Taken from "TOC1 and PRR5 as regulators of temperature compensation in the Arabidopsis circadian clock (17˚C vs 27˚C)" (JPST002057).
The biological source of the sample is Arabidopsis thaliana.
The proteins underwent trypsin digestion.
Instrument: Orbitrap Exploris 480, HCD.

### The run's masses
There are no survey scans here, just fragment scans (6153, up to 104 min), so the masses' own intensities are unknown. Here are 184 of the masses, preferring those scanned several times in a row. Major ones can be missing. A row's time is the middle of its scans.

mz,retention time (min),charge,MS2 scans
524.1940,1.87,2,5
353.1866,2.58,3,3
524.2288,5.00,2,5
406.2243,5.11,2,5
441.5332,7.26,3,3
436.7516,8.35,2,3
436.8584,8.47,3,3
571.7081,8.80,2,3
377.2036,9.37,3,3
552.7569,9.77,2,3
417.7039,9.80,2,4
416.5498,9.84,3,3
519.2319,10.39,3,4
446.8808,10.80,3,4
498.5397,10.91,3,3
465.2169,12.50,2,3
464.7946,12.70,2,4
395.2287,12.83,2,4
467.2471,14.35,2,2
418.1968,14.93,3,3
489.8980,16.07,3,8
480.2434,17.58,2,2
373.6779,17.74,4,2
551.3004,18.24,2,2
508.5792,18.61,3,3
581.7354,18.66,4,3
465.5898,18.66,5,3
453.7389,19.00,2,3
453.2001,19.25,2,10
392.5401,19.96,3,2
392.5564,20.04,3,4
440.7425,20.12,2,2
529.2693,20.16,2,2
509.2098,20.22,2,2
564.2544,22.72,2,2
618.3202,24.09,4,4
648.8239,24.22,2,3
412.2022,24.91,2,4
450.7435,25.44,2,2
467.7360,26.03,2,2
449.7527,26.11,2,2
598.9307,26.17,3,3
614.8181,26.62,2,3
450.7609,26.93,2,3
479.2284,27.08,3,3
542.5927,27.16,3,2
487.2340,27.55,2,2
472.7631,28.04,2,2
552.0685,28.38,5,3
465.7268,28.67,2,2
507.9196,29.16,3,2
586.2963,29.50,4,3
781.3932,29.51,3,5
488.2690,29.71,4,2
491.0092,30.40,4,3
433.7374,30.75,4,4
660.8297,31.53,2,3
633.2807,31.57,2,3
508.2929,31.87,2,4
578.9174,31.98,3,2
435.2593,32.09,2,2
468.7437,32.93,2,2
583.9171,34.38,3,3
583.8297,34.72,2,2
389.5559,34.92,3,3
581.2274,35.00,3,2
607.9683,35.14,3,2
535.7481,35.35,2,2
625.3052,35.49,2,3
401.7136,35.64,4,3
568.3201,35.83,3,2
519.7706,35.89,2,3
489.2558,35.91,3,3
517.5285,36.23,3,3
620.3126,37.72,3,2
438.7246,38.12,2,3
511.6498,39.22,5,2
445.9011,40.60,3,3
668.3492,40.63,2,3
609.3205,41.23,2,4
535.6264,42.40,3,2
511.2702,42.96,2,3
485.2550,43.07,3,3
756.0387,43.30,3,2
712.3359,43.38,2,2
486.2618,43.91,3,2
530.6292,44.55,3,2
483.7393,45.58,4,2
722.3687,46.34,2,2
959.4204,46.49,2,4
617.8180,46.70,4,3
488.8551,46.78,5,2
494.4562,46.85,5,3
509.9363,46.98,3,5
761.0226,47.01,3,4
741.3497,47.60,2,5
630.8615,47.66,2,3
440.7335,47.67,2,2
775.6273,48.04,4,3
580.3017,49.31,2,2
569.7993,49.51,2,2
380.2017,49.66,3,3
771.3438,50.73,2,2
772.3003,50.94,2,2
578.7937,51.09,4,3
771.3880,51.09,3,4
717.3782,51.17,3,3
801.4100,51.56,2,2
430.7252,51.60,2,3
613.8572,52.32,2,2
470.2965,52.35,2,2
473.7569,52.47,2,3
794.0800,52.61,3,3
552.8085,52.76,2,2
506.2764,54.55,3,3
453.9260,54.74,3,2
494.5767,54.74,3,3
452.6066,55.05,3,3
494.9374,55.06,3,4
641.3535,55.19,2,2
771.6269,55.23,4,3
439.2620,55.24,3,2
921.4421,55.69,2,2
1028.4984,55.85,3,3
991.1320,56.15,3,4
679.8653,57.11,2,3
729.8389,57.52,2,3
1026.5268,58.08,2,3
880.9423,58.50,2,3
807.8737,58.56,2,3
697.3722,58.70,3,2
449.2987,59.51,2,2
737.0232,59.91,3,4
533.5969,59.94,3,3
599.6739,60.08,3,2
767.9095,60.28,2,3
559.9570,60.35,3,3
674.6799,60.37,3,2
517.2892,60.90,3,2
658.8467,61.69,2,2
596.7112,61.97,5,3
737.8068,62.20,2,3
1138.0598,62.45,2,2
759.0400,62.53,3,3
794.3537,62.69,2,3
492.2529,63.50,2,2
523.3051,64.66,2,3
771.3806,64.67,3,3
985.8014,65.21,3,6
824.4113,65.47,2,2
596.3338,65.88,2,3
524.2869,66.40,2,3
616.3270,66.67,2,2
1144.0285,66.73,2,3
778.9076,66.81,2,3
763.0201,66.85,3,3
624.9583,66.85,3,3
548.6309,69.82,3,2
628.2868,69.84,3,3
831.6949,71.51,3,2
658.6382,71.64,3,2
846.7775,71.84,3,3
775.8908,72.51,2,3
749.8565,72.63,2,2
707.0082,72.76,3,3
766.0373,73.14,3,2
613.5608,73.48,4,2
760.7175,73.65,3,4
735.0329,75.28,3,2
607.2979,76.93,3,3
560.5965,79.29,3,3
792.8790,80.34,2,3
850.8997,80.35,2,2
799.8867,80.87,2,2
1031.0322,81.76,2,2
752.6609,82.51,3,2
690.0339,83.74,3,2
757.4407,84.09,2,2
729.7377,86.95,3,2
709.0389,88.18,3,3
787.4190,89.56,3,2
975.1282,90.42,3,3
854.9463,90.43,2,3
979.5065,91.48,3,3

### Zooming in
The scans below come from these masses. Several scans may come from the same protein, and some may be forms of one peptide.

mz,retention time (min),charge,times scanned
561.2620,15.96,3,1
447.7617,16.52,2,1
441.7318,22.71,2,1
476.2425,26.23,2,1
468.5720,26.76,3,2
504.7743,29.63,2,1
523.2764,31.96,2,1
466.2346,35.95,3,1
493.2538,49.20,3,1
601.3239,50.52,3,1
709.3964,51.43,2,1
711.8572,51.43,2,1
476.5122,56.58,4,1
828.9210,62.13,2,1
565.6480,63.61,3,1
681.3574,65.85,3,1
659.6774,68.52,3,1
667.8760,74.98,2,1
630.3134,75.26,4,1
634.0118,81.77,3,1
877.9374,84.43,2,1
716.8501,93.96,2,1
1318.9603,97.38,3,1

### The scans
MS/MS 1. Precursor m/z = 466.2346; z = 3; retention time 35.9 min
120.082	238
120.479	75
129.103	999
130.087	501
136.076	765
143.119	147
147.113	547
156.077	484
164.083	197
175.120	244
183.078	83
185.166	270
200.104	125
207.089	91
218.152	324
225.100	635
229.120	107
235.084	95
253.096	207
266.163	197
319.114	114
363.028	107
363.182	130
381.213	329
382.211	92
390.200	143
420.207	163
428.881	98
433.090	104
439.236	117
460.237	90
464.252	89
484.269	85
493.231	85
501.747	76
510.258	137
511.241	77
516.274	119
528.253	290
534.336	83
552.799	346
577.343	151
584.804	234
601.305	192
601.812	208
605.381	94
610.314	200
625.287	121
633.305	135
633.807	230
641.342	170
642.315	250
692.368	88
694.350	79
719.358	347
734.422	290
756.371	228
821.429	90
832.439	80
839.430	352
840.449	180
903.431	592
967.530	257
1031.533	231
Leading candidate: IDHKFDLM(+15.99)YAK (0.99)
From: Tubulin alpha-2 chain (TUBA2, B9DGT7) (or a close relative)
Peak annotations:
m/z 120.082: Imm-F
m/z 129.103: y1-H2O+
m/z 130.087: y1-NH3+
m/z 136.076: Imm-Y
m/z 147.113: y1+
m/z 218.152: y2+
m/z 229.120: b2+
m/z 381.213: y3+
m/z 390.200: y9+++
m/z 460.237: parent-H2O+++
m/z 464.252: y4-CH4SO+
m/z 484.269: y8-CH4SO++
m/z 516.274: y8++
m/z 528.253: y4+
m/z 552.799: y9-CH4SO++
m/z 577.343: y5-CH4SO+
m/z 584.804: y9++
m/z 610.314: y10-CH4SO++
m/z 633.305: y10-H2O++
m/z 633.807: y10-NH3++
m/z 641.342: b5+
m/z 642.315: y10++
m/z 692.368: y6-CH4SO+
m/z 756.371: b6+
m/z 839.430: y7-CH4SO+
m/z 903.431: y7+
m/z 967.530: y8-CH4SO+
m/z 1031.533: y8+

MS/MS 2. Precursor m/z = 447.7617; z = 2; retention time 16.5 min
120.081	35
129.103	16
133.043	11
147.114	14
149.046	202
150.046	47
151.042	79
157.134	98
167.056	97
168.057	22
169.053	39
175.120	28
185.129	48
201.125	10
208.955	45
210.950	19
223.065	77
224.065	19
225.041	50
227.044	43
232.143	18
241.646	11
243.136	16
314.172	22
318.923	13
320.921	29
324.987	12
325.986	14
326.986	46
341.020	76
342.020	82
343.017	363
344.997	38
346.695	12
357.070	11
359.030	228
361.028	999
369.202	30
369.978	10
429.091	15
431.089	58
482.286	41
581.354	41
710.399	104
Leading candidate: ALEVIHGR (0.90)
From: Chlorophyll a-b binding protein 3, chloroplastic (LHCB3, Q9S7M0)
Peak annotations:
m/z 157.134: a2+
m/z 175.120: y1+
m/z 185.129: b2+
m/z 232.143: y2+
m/z 241.646: y4++
m/z 314.172: b3+
m/z 346.695: y6-H2O++
m/z 369.202: y3+
m/z 482.286: y4+
m/z 581.354: y5+
m/z 710.399: y6+

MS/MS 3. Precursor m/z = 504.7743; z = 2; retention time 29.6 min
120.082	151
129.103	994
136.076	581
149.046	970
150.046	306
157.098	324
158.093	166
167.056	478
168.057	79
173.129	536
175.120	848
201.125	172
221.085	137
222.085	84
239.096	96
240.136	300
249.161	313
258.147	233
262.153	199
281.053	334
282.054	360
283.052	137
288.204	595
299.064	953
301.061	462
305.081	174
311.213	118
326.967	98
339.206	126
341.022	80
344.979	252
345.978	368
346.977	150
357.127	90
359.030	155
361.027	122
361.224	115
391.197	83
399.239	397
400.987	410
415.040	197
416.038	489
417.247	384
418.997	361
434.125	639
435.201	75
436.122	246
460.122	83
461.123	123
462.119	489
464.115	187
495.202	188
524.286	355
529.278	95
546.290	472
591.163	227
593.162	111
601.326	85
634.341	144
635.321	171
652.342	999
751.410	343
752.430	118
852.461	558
Leading candidate: GVTVQYVSR (0.99)
From: Peroxidase 1 (PER1, P0DI10)
Peak annotations:
m/z 129.103: a2+
m/z 136.076: Imm-Y
m/z 157.098: b2+
m/z 158.093: y1-NH3+
m/z 175.120: y1+
m/z 240.136: b3-H2O+
m/z 258.147: b3+
m/z 262.153: y2+
m/z 339.206: b4-H2O+
m/z 361.224: y3+
m/z 524.286: y4+
m/z 634.341: y5-H2O+
m/z 635.321: y5-NH3+
m/z 652.342: y5+
m/z 751.410: y6+
m/z 852.461: y7+

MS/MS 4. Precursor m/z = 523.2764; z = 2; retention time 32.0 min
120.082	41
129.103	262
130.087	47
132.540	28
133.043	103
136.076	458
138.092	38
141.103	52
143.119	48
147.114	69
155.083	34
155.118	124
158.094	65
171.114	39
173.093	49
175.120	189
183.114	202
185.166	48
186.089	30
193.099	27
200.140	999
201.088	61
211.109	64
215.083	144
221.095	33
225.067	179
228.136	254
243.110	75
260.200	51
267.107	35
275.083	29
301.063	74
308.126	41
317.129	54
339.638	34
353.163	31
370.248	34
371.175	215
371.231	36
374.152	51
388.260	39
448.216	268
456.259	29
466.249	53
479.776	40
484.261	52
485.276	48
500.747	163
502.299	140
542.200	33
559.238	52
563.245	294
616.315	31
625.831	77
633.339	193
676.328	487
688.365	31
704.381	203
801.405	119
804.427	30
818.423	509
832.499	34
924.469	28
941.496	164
Leading candidate: NLNAMNQLK (0.99)
From: Fructose-bisphosphate aldolase 8, cytosolic (FBA8, Q9LF98) (or a close relative)
Peak annotations:
m/z 129.103: y1-H2O+
m/z 130.087: y1-NH3+
m/z 147.114: y1+
m/z 200.140: a2+
m/z 211.109: b2-NH3+
m/z 228.136: b2+
m/z 260.200: y2+
m/z 317.129: internal-NAM
m/z 370.248: y3-H2O+
m/z 371.231: y3-NH3+
m/z 374.152: internal-MNQ
m/z 388.260: y3+
m/z 466.249: y8++
m/z 485.276: y4-NH3+
m/z 502.299: y4+
m/z 616.315: y5-NH3+
m/z 633.339: y5+
m/z 704.381: y6+
m/z 801.405: y7-NH3+
m/z 818.423: y7+

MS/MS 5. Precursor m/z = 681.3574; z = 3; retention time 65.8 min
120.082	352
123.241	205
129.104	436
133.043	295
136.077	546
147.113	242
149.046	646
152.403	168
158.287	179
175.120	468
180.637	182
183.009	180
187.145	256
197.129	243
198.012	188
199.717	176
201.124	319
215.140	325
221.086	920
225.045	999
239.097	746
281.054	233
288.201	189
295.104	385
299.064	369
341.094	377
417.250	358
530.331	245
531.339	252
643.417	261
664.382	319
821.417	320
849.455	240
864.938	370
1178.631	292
Leading candidate: ITVSGYDKSEIGQFAATVR (0.90)
From: Large ribosomal subunit protein uL6c (RPL6, O23049)
Peak annotations:
m/z 120.082: Imm-F
m/z 136.077: Imm-Y
m/z 175.120: y1+
m/z 187.145: a2+
m/z 197.129: b2-H2O+
m/z 215.140: b2+
m/z 664.382: y6+
m/z 821.417: y15++
m/z 849.455: y8+
m/z 864.938: y16++
m/z 1178.631: y11+

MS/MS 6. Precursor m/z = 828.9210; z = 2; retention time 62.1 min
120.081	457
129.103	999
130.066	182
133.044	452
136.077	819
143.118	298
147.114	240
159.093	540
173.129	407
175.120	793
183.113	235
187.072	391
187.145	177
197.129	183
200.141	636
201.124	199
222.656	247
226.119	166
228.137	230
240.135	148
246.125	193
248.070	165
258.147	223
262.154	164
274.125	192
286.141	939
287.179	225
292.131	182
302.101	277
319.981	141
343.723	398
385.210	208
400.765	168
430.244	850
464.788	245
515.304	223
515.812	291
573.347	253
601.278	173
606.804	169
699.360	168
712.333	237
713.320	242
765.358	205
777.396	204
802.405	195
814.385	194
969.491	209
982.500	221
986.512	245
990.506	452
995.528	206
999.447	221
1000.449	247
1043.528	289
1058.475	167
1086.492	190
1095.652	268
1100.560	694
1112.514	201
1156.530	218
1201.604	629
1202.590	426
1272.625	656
Leading candidate: DAVVATGGPSWSVPTGR (0.99)
From: Peroxidase 30 (PER30, Q9LSY7)
Peak annotations:
m/z 159.093: Imm-W
m/z 175.120: y1+
m/z 187.072: b2+
m/z 258.147: a3+
m/z 286.141: b3+
m/z 385.210: b4+
m/z 430.244: y4+
m/z 969.491: y9-NH3+
m/z 986.512: y9+
m/z 1043.528: y10+
m/z 1100.560: y11+
m/z 1201.604: y12+

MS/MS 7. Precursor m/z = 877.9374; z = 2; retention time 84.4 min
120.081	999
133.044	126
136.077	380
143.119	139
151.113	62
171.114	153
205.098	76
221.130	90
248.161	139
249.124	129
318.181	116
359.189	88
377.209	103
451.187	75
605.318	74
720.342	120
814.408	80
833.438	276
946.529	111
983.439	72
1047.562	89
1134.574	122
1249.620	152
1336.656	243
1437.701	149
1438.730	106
Leading candidate: GLFTSDSTLLDDIETK (0.99)
From: Peroxidase 1 (PER1, P0DI10)
Peak annotations:
m/z 120.081: Imm-F
m/z 143.119: a2+
m/z 171.114: b2+
m/z 221.130: internal-FT-CO
m/z 248.161: y2+
m/z 249.124: internal-FT
m/z 318.181: b3+
m/z 359.189: y3-H2O+
m/z 377.209: y3+
m/z 451.187: internal-FTSD
m/z 605.318: y5+
m/z 720.342: y6+
m/z 833.438: y7+
m/z 1047.562: y9+
m/z 1249.620: y11+
m/z 1336.656: y12+
m/z 1437.701: y13+

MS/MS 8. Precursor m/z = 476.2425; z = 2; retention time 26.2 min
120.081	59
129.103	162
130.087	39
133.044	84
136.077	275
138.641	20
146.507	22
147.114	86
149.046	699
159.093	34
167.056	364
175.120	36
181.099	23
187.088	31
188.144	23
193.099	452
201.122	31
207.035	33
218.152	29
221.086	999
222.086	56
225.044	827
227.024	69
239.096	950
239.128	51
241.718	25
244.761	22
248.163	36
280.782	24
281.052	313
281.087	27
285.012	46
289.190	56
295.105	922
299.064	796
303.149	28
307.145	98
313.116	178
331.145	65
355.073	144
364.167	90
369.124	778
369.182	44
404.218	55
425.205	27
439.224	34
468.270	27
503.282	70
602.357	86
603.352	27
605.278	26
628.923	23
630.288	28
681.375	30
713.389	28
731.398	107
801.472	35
Leading candidate: GYEVVDAAK (0.90)
From: Peroxidase 1 (PER1, P0DI10)
Peak annotations:
m/z 129.103: y1-H2O+
m/z 130.087: y1-NH3+
m/z 136.077: Imm-Y
m/z 147.114: y1+
m/z 193.099: a2+
m/z 201.122: y2-NH3+
m/z 218.152: y2+
m/z 289.190: y3+
m/z 404.218: y4+
m/z 439.224: y8-NH3++
m/z 503.282: y5+
m/z 602.357: y6+
m/z 713.389: y7-H2O+
m/z 731.398: y7+

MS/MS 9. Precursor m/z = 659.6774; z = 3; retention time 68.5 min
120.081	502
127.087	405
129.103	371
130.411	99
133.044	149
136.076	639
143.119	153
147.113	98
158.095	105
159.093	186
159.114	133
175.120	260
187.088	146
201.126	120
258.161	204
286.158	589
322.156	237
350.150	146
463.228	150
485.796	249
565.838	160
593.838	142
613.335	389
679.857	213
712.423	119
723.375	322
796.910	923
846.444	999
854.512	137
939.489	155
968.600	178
Leading candidate: VWVFSGDTDGRIPVTATR (0.90)
From: Serine carboxypeptidase-like 34 (SCPL34, Q0WPR4)
Peak annotations:
m/z 120.081: Imm-F
m/z 158.095: y1-NH3+
m/z 159.093: Imm-W
m/z 175.120: y1+
m/z 201.126: internal-VT
m/z 258.161: a2+
m/z 286.158: b2+
m/z 485.796: y9++
m/z 593.838: y11++
m/z 679.857: y13++
m/z 723.375: y14++
m/z 796.910: y15++
m/z 846.444: y16++
m/z 939.489: y17++

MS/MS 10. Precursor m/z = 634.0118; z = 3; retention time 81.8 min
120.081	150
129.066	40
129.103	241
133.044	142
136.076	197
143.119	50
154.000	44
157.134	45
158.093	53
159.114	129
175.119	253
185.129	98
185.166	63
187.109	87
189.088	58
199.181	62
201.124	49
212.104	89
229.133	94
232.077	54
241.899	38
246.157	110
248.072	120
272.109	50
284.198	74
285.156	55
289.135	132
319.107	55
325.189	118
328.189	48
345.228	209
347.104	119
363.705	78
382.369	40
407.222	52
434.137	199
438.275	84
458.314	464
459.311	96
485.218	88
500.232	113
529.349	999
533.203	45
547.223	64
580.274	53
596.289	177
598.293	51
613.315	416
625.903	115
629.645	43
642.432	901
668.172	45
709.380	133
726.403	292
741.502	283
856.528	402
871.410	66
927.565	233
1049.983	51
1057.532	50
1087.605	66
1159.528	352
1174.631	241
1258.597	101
Leading candidate: KC(+57.02)PNLISC(+57.02)ADVLALVAR (0.99)
From: Peroxidase 1 (PER1, P0DI10)
Peak annotations:
m/z 133.044: Imm-C(cam)
m/z 157.134: internal-LA-CO
m/z 158.093: y1-NH3+
m/z 175.119: y1+
m/z 185.129: internal-LA
m/z 201.124: internal-IS
m/z 212.104: internal-PN
m/z 229.133: y2-NH3+
m/z 232.077: internal-C(+57.02)A
m/z 246.157: y2+
m/z 248.072: internal-SC(+57.02)
m/z 272.109: b2-NH3+
m/z 284.198: internal-VLA
m/z 289.135: b2+
m/z 319.107: internal-SC(+57.02)A
m/z 325.189: internal-PNL
m/z 328.189: internal-DVL
m/z 345.228: y3+
m/z 347.104: internal-C(+57.02)AD
m/z 363.705: b6++
m/z 407.222: b7++
m/z 434.137: internal-SC(+57.02)AD
m/z 438.275: internal-PNLI
m/z 458.314: y4+
m/z 485.218: internal-C(+57.02)PNL
m/z 500.232: b4+
m/z 529.349: y5+
m/z 580.274: b10++
m/z 596.289: b5-NH3+
m/z 613.315: b5+
m/z 642.432: y6+
m/z 709.380: b6-NH3+
m/z 726.403: b6+
m/z 741.502: y7+
m/z 856.528: y8+
m/z 927.565: y9+
m/z 1087.605: y10+
m/z 1159.528: b10+
m/z 1174.631: y11+
m/z 1258.597: b11+

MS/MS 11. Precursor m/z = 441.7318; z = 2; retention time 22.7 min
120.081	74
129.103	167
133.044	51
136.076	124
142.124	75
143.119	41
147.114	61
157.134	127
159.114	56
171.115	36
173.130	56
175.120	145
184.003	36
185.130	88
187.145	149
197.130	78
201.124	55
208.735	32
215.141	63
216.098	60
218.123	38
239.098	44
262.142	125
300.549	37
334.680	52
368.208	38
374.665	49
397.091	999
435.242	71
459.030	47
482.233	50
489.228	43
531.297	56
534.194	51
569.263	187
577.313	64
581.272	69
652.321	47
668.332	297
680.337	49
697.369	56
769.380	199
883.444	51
Leading candidate: ITVSGYDK (0.99)
From: Large ribosomal subunit protein uL6c (RPL6, O23049)
Peak annotations:
m/z 129.103: y1-H2O+
m/z 136.076: Imm-Y
m/z 147.114: y1+
m/z 187.145: a2+
m/z 197.130: b2-H2O+
m/z 215.141: b2+
m/z 262.142: y2+
m/z 482.233: y4+
m/z 569.263: y5+
m/z 668.332: y6+
m/z 769.380: y7+

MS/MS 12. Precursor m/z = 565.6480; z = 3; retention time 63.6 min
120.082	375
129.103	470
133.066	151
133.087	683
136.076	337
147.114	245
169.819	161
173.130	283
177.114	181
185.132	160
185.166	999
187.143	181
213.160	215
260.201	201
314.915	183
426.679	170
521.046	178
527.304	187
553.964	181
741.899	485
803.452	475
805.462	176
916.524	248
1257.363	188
Leading candidate: IVSLDNHIALAC(+57.02)AGLK (0.90)
From: Proteasome subunit alpha type-7-A (PAD1, P30186) (or a close relative)
Peak annotations:
m/z 129.103: y1-H2O+
m/z 147.114: y1+
m/z 185.132: internal-IA
m/z 185.166: a2+
m/z 213.160: b2+
m/z 260.201: y2+
m/z 527.304: y10++
m/z 741.899: y14++
m/z 803.452: y8+
m/z 916.524: y9+

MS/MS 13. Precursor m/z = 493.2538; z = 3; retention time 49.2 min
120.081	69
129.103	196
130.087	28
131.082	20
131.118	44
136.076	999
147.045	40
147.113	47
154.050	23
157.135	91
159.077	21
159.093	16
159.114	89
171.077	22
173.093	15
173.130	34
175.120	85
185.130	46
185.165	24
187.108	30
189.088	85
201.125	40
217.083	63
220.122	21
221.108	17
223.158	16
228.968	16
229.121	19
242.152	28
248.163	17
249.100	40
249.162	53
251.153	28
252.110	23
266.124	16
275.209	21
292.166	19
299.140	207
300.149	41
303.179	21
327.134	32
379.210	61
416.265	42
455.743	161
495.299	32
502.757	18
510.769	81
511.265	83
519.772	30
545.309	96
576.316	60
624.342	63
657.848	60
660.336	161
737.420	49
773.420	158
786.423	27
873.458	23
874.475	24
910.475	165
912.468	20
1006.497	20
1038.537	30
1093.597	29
Leading candidate: YYLQHLDELQR (0.99)
From: 26S proteasome regulatory subunit 8 homolog B (RPT6B, Q94BQ2)
Peak annotations:
m/z 136.076: Imm-Y
m/z 175.120: y1+
m/z 201.125: internal-LD-CO
m/z 223.158: internal-HL-CO
m/z 229.121: internal-LD
m/z 242.152: internal-LQ
m/z 251.153: internal-HL
m/z 266.124: internal-QH
m/z 299.140: a2+
m/z 303.179: y2+
m/z 327.134: b2+
m/z 379.210: internal-LQH
m/z 416.265: y3+
m/z 455.743: y7++
m/z 510.769: y8-H2O++
m/z 511.265: y8-NH3++
m/z 519.772: y8++
m/z 545.309: y4+
m/z 576.316: y9++
m/z 657.848: y10++
m/z 660.336: y5+
m/z 773.420: y6+
m/z 910.475: y7+
m/z 1038.537: y8+

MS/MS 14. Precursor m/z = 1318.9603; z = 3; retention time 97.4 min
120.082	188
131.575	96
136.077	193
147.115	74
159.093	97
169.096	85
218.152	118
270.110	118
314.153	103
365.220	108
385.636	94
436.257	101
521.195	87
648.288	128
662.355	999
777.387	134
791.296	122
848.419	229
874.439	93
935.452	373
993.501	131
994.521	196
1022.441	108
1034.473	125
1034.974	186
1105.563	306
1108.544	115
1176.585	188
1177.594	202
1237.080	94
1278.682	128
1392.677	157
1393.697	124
Leading candidate: YLGPFSVQTPSYLTGEFPGDYGWDTAGLSADPEAFAK (0.90)
From: Chlorophyll a-b binding protein 3, chloroplastic (LHCB3, Q9S7M0)
Peak annotations:
m/z 120.082: Imm-F
m/z 136.077: Imm-Y
m/z 147.115: y1+
m/z 159.093: Imm-W
m/z 218.152: y2+
m/z 270.110: internal-PGD
m/z 365.220: y3+
m/z 436.257: y4+
m/z 662.355: y6+
m/z 777.387: y7+
m/z 848.419: y8+
m/z 874.439: b8-H2O+
m/z 935.452: y9+
m/z 993.501: b9+
m/z 1034.473: y20++
m/z 1034.974: y20++ M+1
m/z 1105.563: y11+
m/z 1176.585: y12+
m/z 1177.594: b11+
m/z 1392.677: y14+

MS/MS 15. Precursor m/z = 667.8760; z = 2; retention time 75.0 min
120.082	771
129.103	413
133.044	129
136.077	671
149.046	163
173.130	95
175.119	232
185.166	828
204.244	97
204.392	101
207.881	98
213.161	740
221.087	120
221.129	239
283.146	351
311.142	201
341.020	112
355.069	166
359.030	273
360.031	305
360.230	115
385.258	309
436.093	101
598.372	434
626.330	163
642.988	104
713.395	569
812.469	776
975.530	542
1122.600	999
Leading candidate: IVFYVDNVPIR (0.99)
From: Probable xyloglucan endotransglucosylase/hydrolase protein 7 (XTH7, Q8LER3)
Peak annotations:
m/z 120.082: Imm-F
m/z 136.077: Imm-Y
m/z 175.119: y1+
m/z 185.166: a2+
m/z 213.161: b2+
m/z 283.146: internal-FY-CO
m/z 311.142: internal-FY
m/z 360.230: b3+
m/z 385.258: y3+
m/z 598.372: y5+
m/z 713.395: y6+
m/z 812.469: y7+
m/z 975.530: y8+
m/z 1122.600: y9+

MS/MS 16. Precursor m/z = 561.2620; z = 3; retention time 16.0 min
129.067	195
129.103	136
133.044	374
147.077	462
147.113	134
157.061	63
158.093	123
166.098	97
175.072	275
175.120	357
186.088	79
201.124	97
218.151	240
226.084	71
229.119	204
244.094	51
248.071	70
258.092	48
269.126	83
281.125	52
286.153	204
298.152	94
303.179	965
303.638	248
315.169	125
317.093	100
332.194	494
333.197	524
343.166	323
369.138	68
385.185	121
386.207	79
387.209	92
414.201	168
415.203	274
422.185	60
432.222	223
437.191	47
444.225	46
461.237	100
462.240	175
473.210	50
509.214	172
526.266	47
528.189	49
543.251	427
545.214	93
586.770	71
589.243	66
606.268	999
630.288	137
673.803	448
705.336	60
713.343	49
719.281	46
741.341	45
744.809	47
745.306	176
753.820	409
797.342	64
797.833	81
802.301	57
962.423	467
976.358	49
Leading candidate: not identified

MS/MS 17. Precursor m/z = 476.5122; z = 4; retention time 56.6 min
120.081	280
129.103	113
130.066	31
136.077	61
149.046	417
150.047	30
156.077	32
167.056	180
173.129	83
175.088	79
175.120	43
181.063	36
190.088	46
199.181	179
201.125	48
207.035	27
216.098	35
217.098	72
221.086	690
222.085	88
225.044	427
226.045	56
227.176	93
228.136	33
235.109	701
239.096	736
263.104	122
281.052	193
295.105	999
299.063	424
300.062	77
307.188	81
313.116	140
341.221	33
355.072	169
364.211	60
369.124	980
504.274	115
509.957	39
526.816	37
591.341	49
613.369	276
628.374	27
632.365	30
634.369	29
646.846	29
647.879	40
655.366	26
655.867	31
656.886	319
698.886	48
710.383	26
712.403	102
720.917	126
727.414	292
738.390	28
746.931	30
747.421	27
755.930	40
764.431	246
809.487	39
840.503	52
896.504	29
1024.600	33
Leading candidate: DFLSQGVRPSALKKDEL (0.90)
From: Beta-glucosidase 23 (BGLU23, Q9SR37)
Peak annotations:
m/z 120.081: Imm-F
m/z 235.109: a2+
m/z 263.104: b2+
m/z 504.274: y4+
m/z 509.957: b14+++
m/z 628.374: y11++
m/z 632.365: y5+
m/z 647.879: y12-H2O++
m/z 656.886: y12++
m/z 712.403: y13-NH3++
m/z 720.917: y13++
m/z 755.930: b14-NH3++
m/z 764.431: b14++

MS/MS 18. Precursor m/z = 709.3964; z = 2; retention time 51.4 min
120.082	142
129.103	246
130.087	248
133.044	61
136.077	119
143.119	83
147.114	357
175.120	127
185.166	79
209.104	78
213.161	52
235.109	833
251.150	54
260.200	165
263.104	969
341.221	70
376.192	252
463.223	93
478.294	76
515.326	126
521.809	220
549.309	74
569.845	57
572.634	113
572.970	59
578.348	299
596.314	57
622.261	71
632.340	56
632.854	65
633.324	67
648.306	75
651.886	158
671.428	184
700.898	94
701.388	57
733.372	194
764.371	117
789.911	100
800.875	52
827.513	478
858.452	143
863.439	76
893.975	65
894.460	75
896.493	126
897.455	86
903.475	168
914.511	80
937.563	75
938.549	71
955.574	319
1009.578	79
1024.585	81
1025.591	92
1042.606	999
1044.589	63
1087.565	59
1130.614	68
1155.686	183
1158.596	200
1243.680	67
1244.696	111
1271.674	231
Leading candidate: DFLSQGVRPSALK (0.99)
From: Beta-glucosidase 23 (BGLU23, Q9SR37)
Peak annotations:
m/z 120.082: Imm-F
m/z 129.103: y1-H2O+
m/z 130.087: y1-NH3+
m/z 147.114: y1+
m/z 235.109: a2+
m/z 260.200: y2+
m/z 263.104: b2+
m/z 376.192: b3+
m/z 463.223: b4+
m/z 478.294: y9++
m/z 515.326: y5+
m/z 521.809: y10++
m/z 569.845: y11-NH3++
m/z 578.348: y11++
m/z 648.306: b6+
m/z 651.886: y12++
m/z 671.428: y6+
m/z 700.898: parent-NH3++
m/z 827.513: y8+
m/z 903.475: b8+
m/z 937.563: y9-H2O+
m/z 938.549: y9-NH3+
m/z 955.574: y9+
m/z 1024.585: y10-H2O+
m/z 1025.591: y10-NH3+
m/z 1042.606: y10+
m/z 1087.565: b10+
m/z 1155.686: y11+
m/z 1158.596: b11+
m/z 1271.674: b12+

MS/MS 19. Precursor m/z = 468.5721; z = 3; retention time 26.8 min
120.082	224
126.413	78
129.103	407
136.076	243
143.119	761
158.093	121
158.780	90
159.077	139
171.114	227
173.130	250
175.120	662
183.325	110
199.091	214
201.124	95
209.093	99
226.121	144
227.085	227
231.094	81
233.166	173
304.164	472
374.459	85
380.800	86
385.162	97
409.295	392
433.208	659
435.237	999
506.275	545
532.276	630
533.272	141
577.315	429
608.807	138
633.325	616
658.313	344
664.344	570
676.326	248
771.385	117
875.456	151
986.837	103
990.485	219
Leading candidate: AVDKDELTVEER (0.99)
From: 14-3-3-like protein GF14 chi (GRF1, P42643) (or a close relative)
Peak annotations:
m/z 143.119: a2+
m/z 158.093: y1-NH3+
m/z 171.114: b2+
m/z 173.130: internal-TV-CO
m/z 175.120: y1+
m/z 201.124: internal-TV
m/z 304.164: y2+
m/z 433.208: y3+
m/z 532.276: y4+
m/z 633.325: y5+
m/z 658.313: b6+
m/z 771.385: b7+
m/z 875.456: y7+
m/z 990.485: y8+

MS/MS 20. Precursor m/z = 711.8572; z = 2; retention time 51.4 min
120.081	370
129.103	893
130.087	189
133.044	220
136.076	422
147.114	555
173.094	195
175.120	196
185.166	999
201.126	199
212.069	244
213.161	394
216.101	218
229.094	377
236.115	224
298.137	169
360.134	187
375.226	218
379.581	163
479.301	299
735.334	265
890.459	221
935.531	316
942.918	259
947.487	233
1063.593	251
Leading candidate: unassigned

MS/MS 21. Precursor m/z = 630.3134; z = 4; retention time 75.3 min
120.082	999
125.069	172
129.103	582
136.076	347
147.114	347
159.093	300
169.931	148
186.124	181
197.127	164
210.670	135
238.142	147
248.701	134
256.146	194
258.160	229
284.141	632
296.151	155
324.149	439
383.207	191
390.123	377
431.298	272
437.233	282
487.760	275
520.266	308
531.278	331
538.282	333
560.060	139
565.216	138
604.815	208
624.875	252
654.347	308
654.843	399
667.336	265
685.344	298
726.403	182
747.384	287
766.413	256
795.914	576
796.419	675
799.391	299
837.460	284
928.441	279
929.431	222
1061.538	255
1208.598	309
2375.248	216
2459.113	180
Leading candidate: HWITFNEPWVFSHAGYDVGKK (0.99)
From: Beta-glucosidase 23 (BGLU23, Q9SR37)
Peak annotations:
m/z 120.082: Imm-F
m/z 129.103: y1-H2O+
m/z 136.076: Imm-Y
m/z 147.114: y1+
m/z 159.093: Imm-W
m/z 186.124: internal-GK
m/z 256.146: y7+++
m/z 284.141: internal-PW
m/z 296.151: a2+
m/z 324.149: b2+
m/z 431.298: y4+
m/z 437.233: b3+
m/z 487.760: y9++
m/z 520.266: b4-H2O+
m/z 531.278: y10++
m/z 538.282: b4+
m/z 604.815: y11++
m/z 654.347: y12++
m/z 667.336: b5-H2O+
m/z 685.344: b5+
m/z 747.384: y13++
m/z 766.413: y7+
m/z 795.914: y14++
m/z 796.419: y14++ M+1
m/z 799.391: b6+
m/z 837.460: y8+
m/z 928.441: b7+
m/z 1061.538: y10+
m/z 1208.598: y11+

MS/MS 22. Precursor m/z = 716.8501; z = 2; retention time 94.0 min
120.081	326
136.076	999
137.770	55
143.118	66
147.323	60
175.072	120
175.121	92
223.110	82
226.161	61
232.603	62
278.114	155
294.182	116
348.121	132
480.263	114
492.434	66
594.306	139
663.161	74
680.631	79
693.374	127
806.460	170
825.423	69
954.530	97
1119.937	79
Leading candidate: DSYNFLVNWFK (0.99)
From: Serine carboxypeptidase-like 34 (SCPL34, Q0WPR4)
Peak annotations:
m/z 120.081: Imm-F
m/z 136.076: Imm-Y
m/z 175.072: a2+
m/z 278.114: internal-YN
m/z 294.182: y2+
m/z 348.121: b3-H2O+
m/z 480.263: y3+
m/z 594.306: y4+
m/z 693.374: y5+
m/z 806.460: y6+

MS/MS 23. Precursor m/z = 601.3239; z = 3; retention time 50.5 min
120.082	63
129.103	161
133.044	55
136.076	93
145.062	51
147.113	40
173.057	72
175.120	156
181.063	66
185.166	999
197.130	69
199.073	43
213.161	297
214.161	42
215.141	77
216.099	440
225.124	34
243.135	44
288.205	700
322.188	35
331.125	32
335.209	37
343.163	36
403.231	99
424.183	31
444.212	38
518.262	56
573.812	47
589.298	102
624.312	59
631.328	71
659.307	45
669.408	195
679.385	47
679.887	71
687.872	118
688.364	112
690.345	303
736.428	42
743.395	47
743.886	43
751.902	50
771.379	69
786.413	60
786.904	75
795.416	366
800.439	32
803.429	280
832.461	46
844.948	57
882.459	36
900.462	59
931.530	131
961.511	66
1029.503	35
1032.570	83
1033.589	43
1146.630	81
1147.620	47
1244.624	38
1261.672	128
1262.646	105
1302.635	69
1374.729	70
Leading candidate: LVSQIDNTKLTADDLR (0.99)
Peak annotations:
m/z 175.120: y1+
m/z 185.166: a2+
m/z 197.130: internal-LT-H2O
m/z 213.161: b2+
m/z 215.141: internal-LT
m/z 216.099: internal-SQ
m/z 288.205: y2+
m/z 331.125: internal-DNT
m/z 343.163: internal-IDN
m/z 403.231: y3+
m/z 444.212: internal-SQID
m/z 518.262: y4+
m/z 573.812: y10++
m/z 589.298: y5+
m/z 631.328: y11++
m/z 687.872: y12++
m/z 690.345: y6+
m/z 743.395: y13-NH3++
m/z 751.902: y13++
m/z 786.413: y7-NH3+
m/z 786.904: y14-NH3++
m/z 795.416: y14++
m/z 803.429: y7+
m/z 844.948: y15++
m/z 931.530: y8+
m/z 1032.570: y9+
m/z 1146.630: y10+
m/z 1244.624: y11-NH3+
m/z 1374.729: y12+

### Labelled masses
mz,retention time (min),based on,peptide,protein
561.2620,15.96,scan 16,unknown,-
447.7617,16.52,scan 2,ALEVIHGR,LHCB3
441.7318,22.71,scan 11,ITVSGYDK,RPL6
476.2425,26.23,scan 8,GYEVVDAAK,PER1
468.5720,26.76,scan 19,AVDKDELTVEER,GRF1 (or a close relative)
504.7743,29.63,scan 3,GVTVQYVSR,PER1
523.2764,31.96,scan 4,NLNAMNQLK,FBA8 (or a close relative)
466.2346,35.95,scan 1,IDHKFDLM(+15.99)YAK,TUBA2 (or a close relative)
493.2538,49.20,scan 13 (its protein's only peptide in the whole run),YYLQHLDELQR,RPT6B (rests on one peptide)
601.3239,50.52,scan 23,LVSQIDNTKLTADDLR,-
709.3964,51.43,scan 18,DFLSQGVRPSALK,BGLU23
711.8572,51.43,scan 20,unknown,-
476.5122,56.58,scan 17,DFLSQGVRPSALKKDEL,BGLU23
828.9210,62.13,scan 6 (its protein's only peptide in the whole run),DAVVATGGPSWSVPTGR,PER30 (rests on one peptide)
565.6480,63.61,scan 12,IVSLDNHIALAC(+57.02)AGLK,PAD1 (or a close relative)
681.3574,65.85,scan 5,ITVSGYDKSEIGQFAATVR,RPL6
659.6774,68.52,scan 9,VWVFSGDTDGRIPVTATR,SCPL34
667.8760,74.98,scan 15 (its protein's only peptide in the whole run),IVFYVDNVPIR,XTH7 (rests on one peptide)
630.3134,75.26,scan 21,HWITFNEPWVFSHAGYDVGKK,BGLU23
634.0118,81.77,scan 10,KC(+57.02)PNLISC(+57.02)ADVLALVAR,PER1
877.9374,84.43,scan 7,GLFTSDSTLLDDIETK,PER1
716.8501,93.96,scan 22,DSYNFLVNWFK,SCPL34
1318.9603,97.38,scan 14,YLGPFSVQTPSYLTGEFPGDYGWDTAGLSADPEAFAK,LHCB3

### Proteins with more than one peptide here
- Scans 2 and 14: 2 peptides of Chlorophyll a-b binding protein 3, chloroplastic (LHCB3, Q9S7M0). These scans cover residues 55-91 and 94-101 of its 265 residues.
- Scans 3, 7, 8 and 10: 4 peptides of Peroxidase 1 (PER1, P0DI10). These scans cover residues 44-52, 98-106, 112-128 and 262-277 of its 325 residues.
- Scans 5 and 11: 2 peptides of Large ribosomal subunit protein uL6c (RPL6, O23049). These scans cover residues 174-192 of its 223 residues.
- Scans 9 and 22: 2 peptides of Serine carboxypeptidase-like 34 (SCPL34, Q0WPR4). These scans cover residues 174-184 and 411-428 of its 499 residues.
- Scans 17, 18 and 21: 3 peptides of Beta-glucosidase 23 (BGLU23, Q9SR37). These scans cover residues 197-217 and 508-524 of its 524 residues.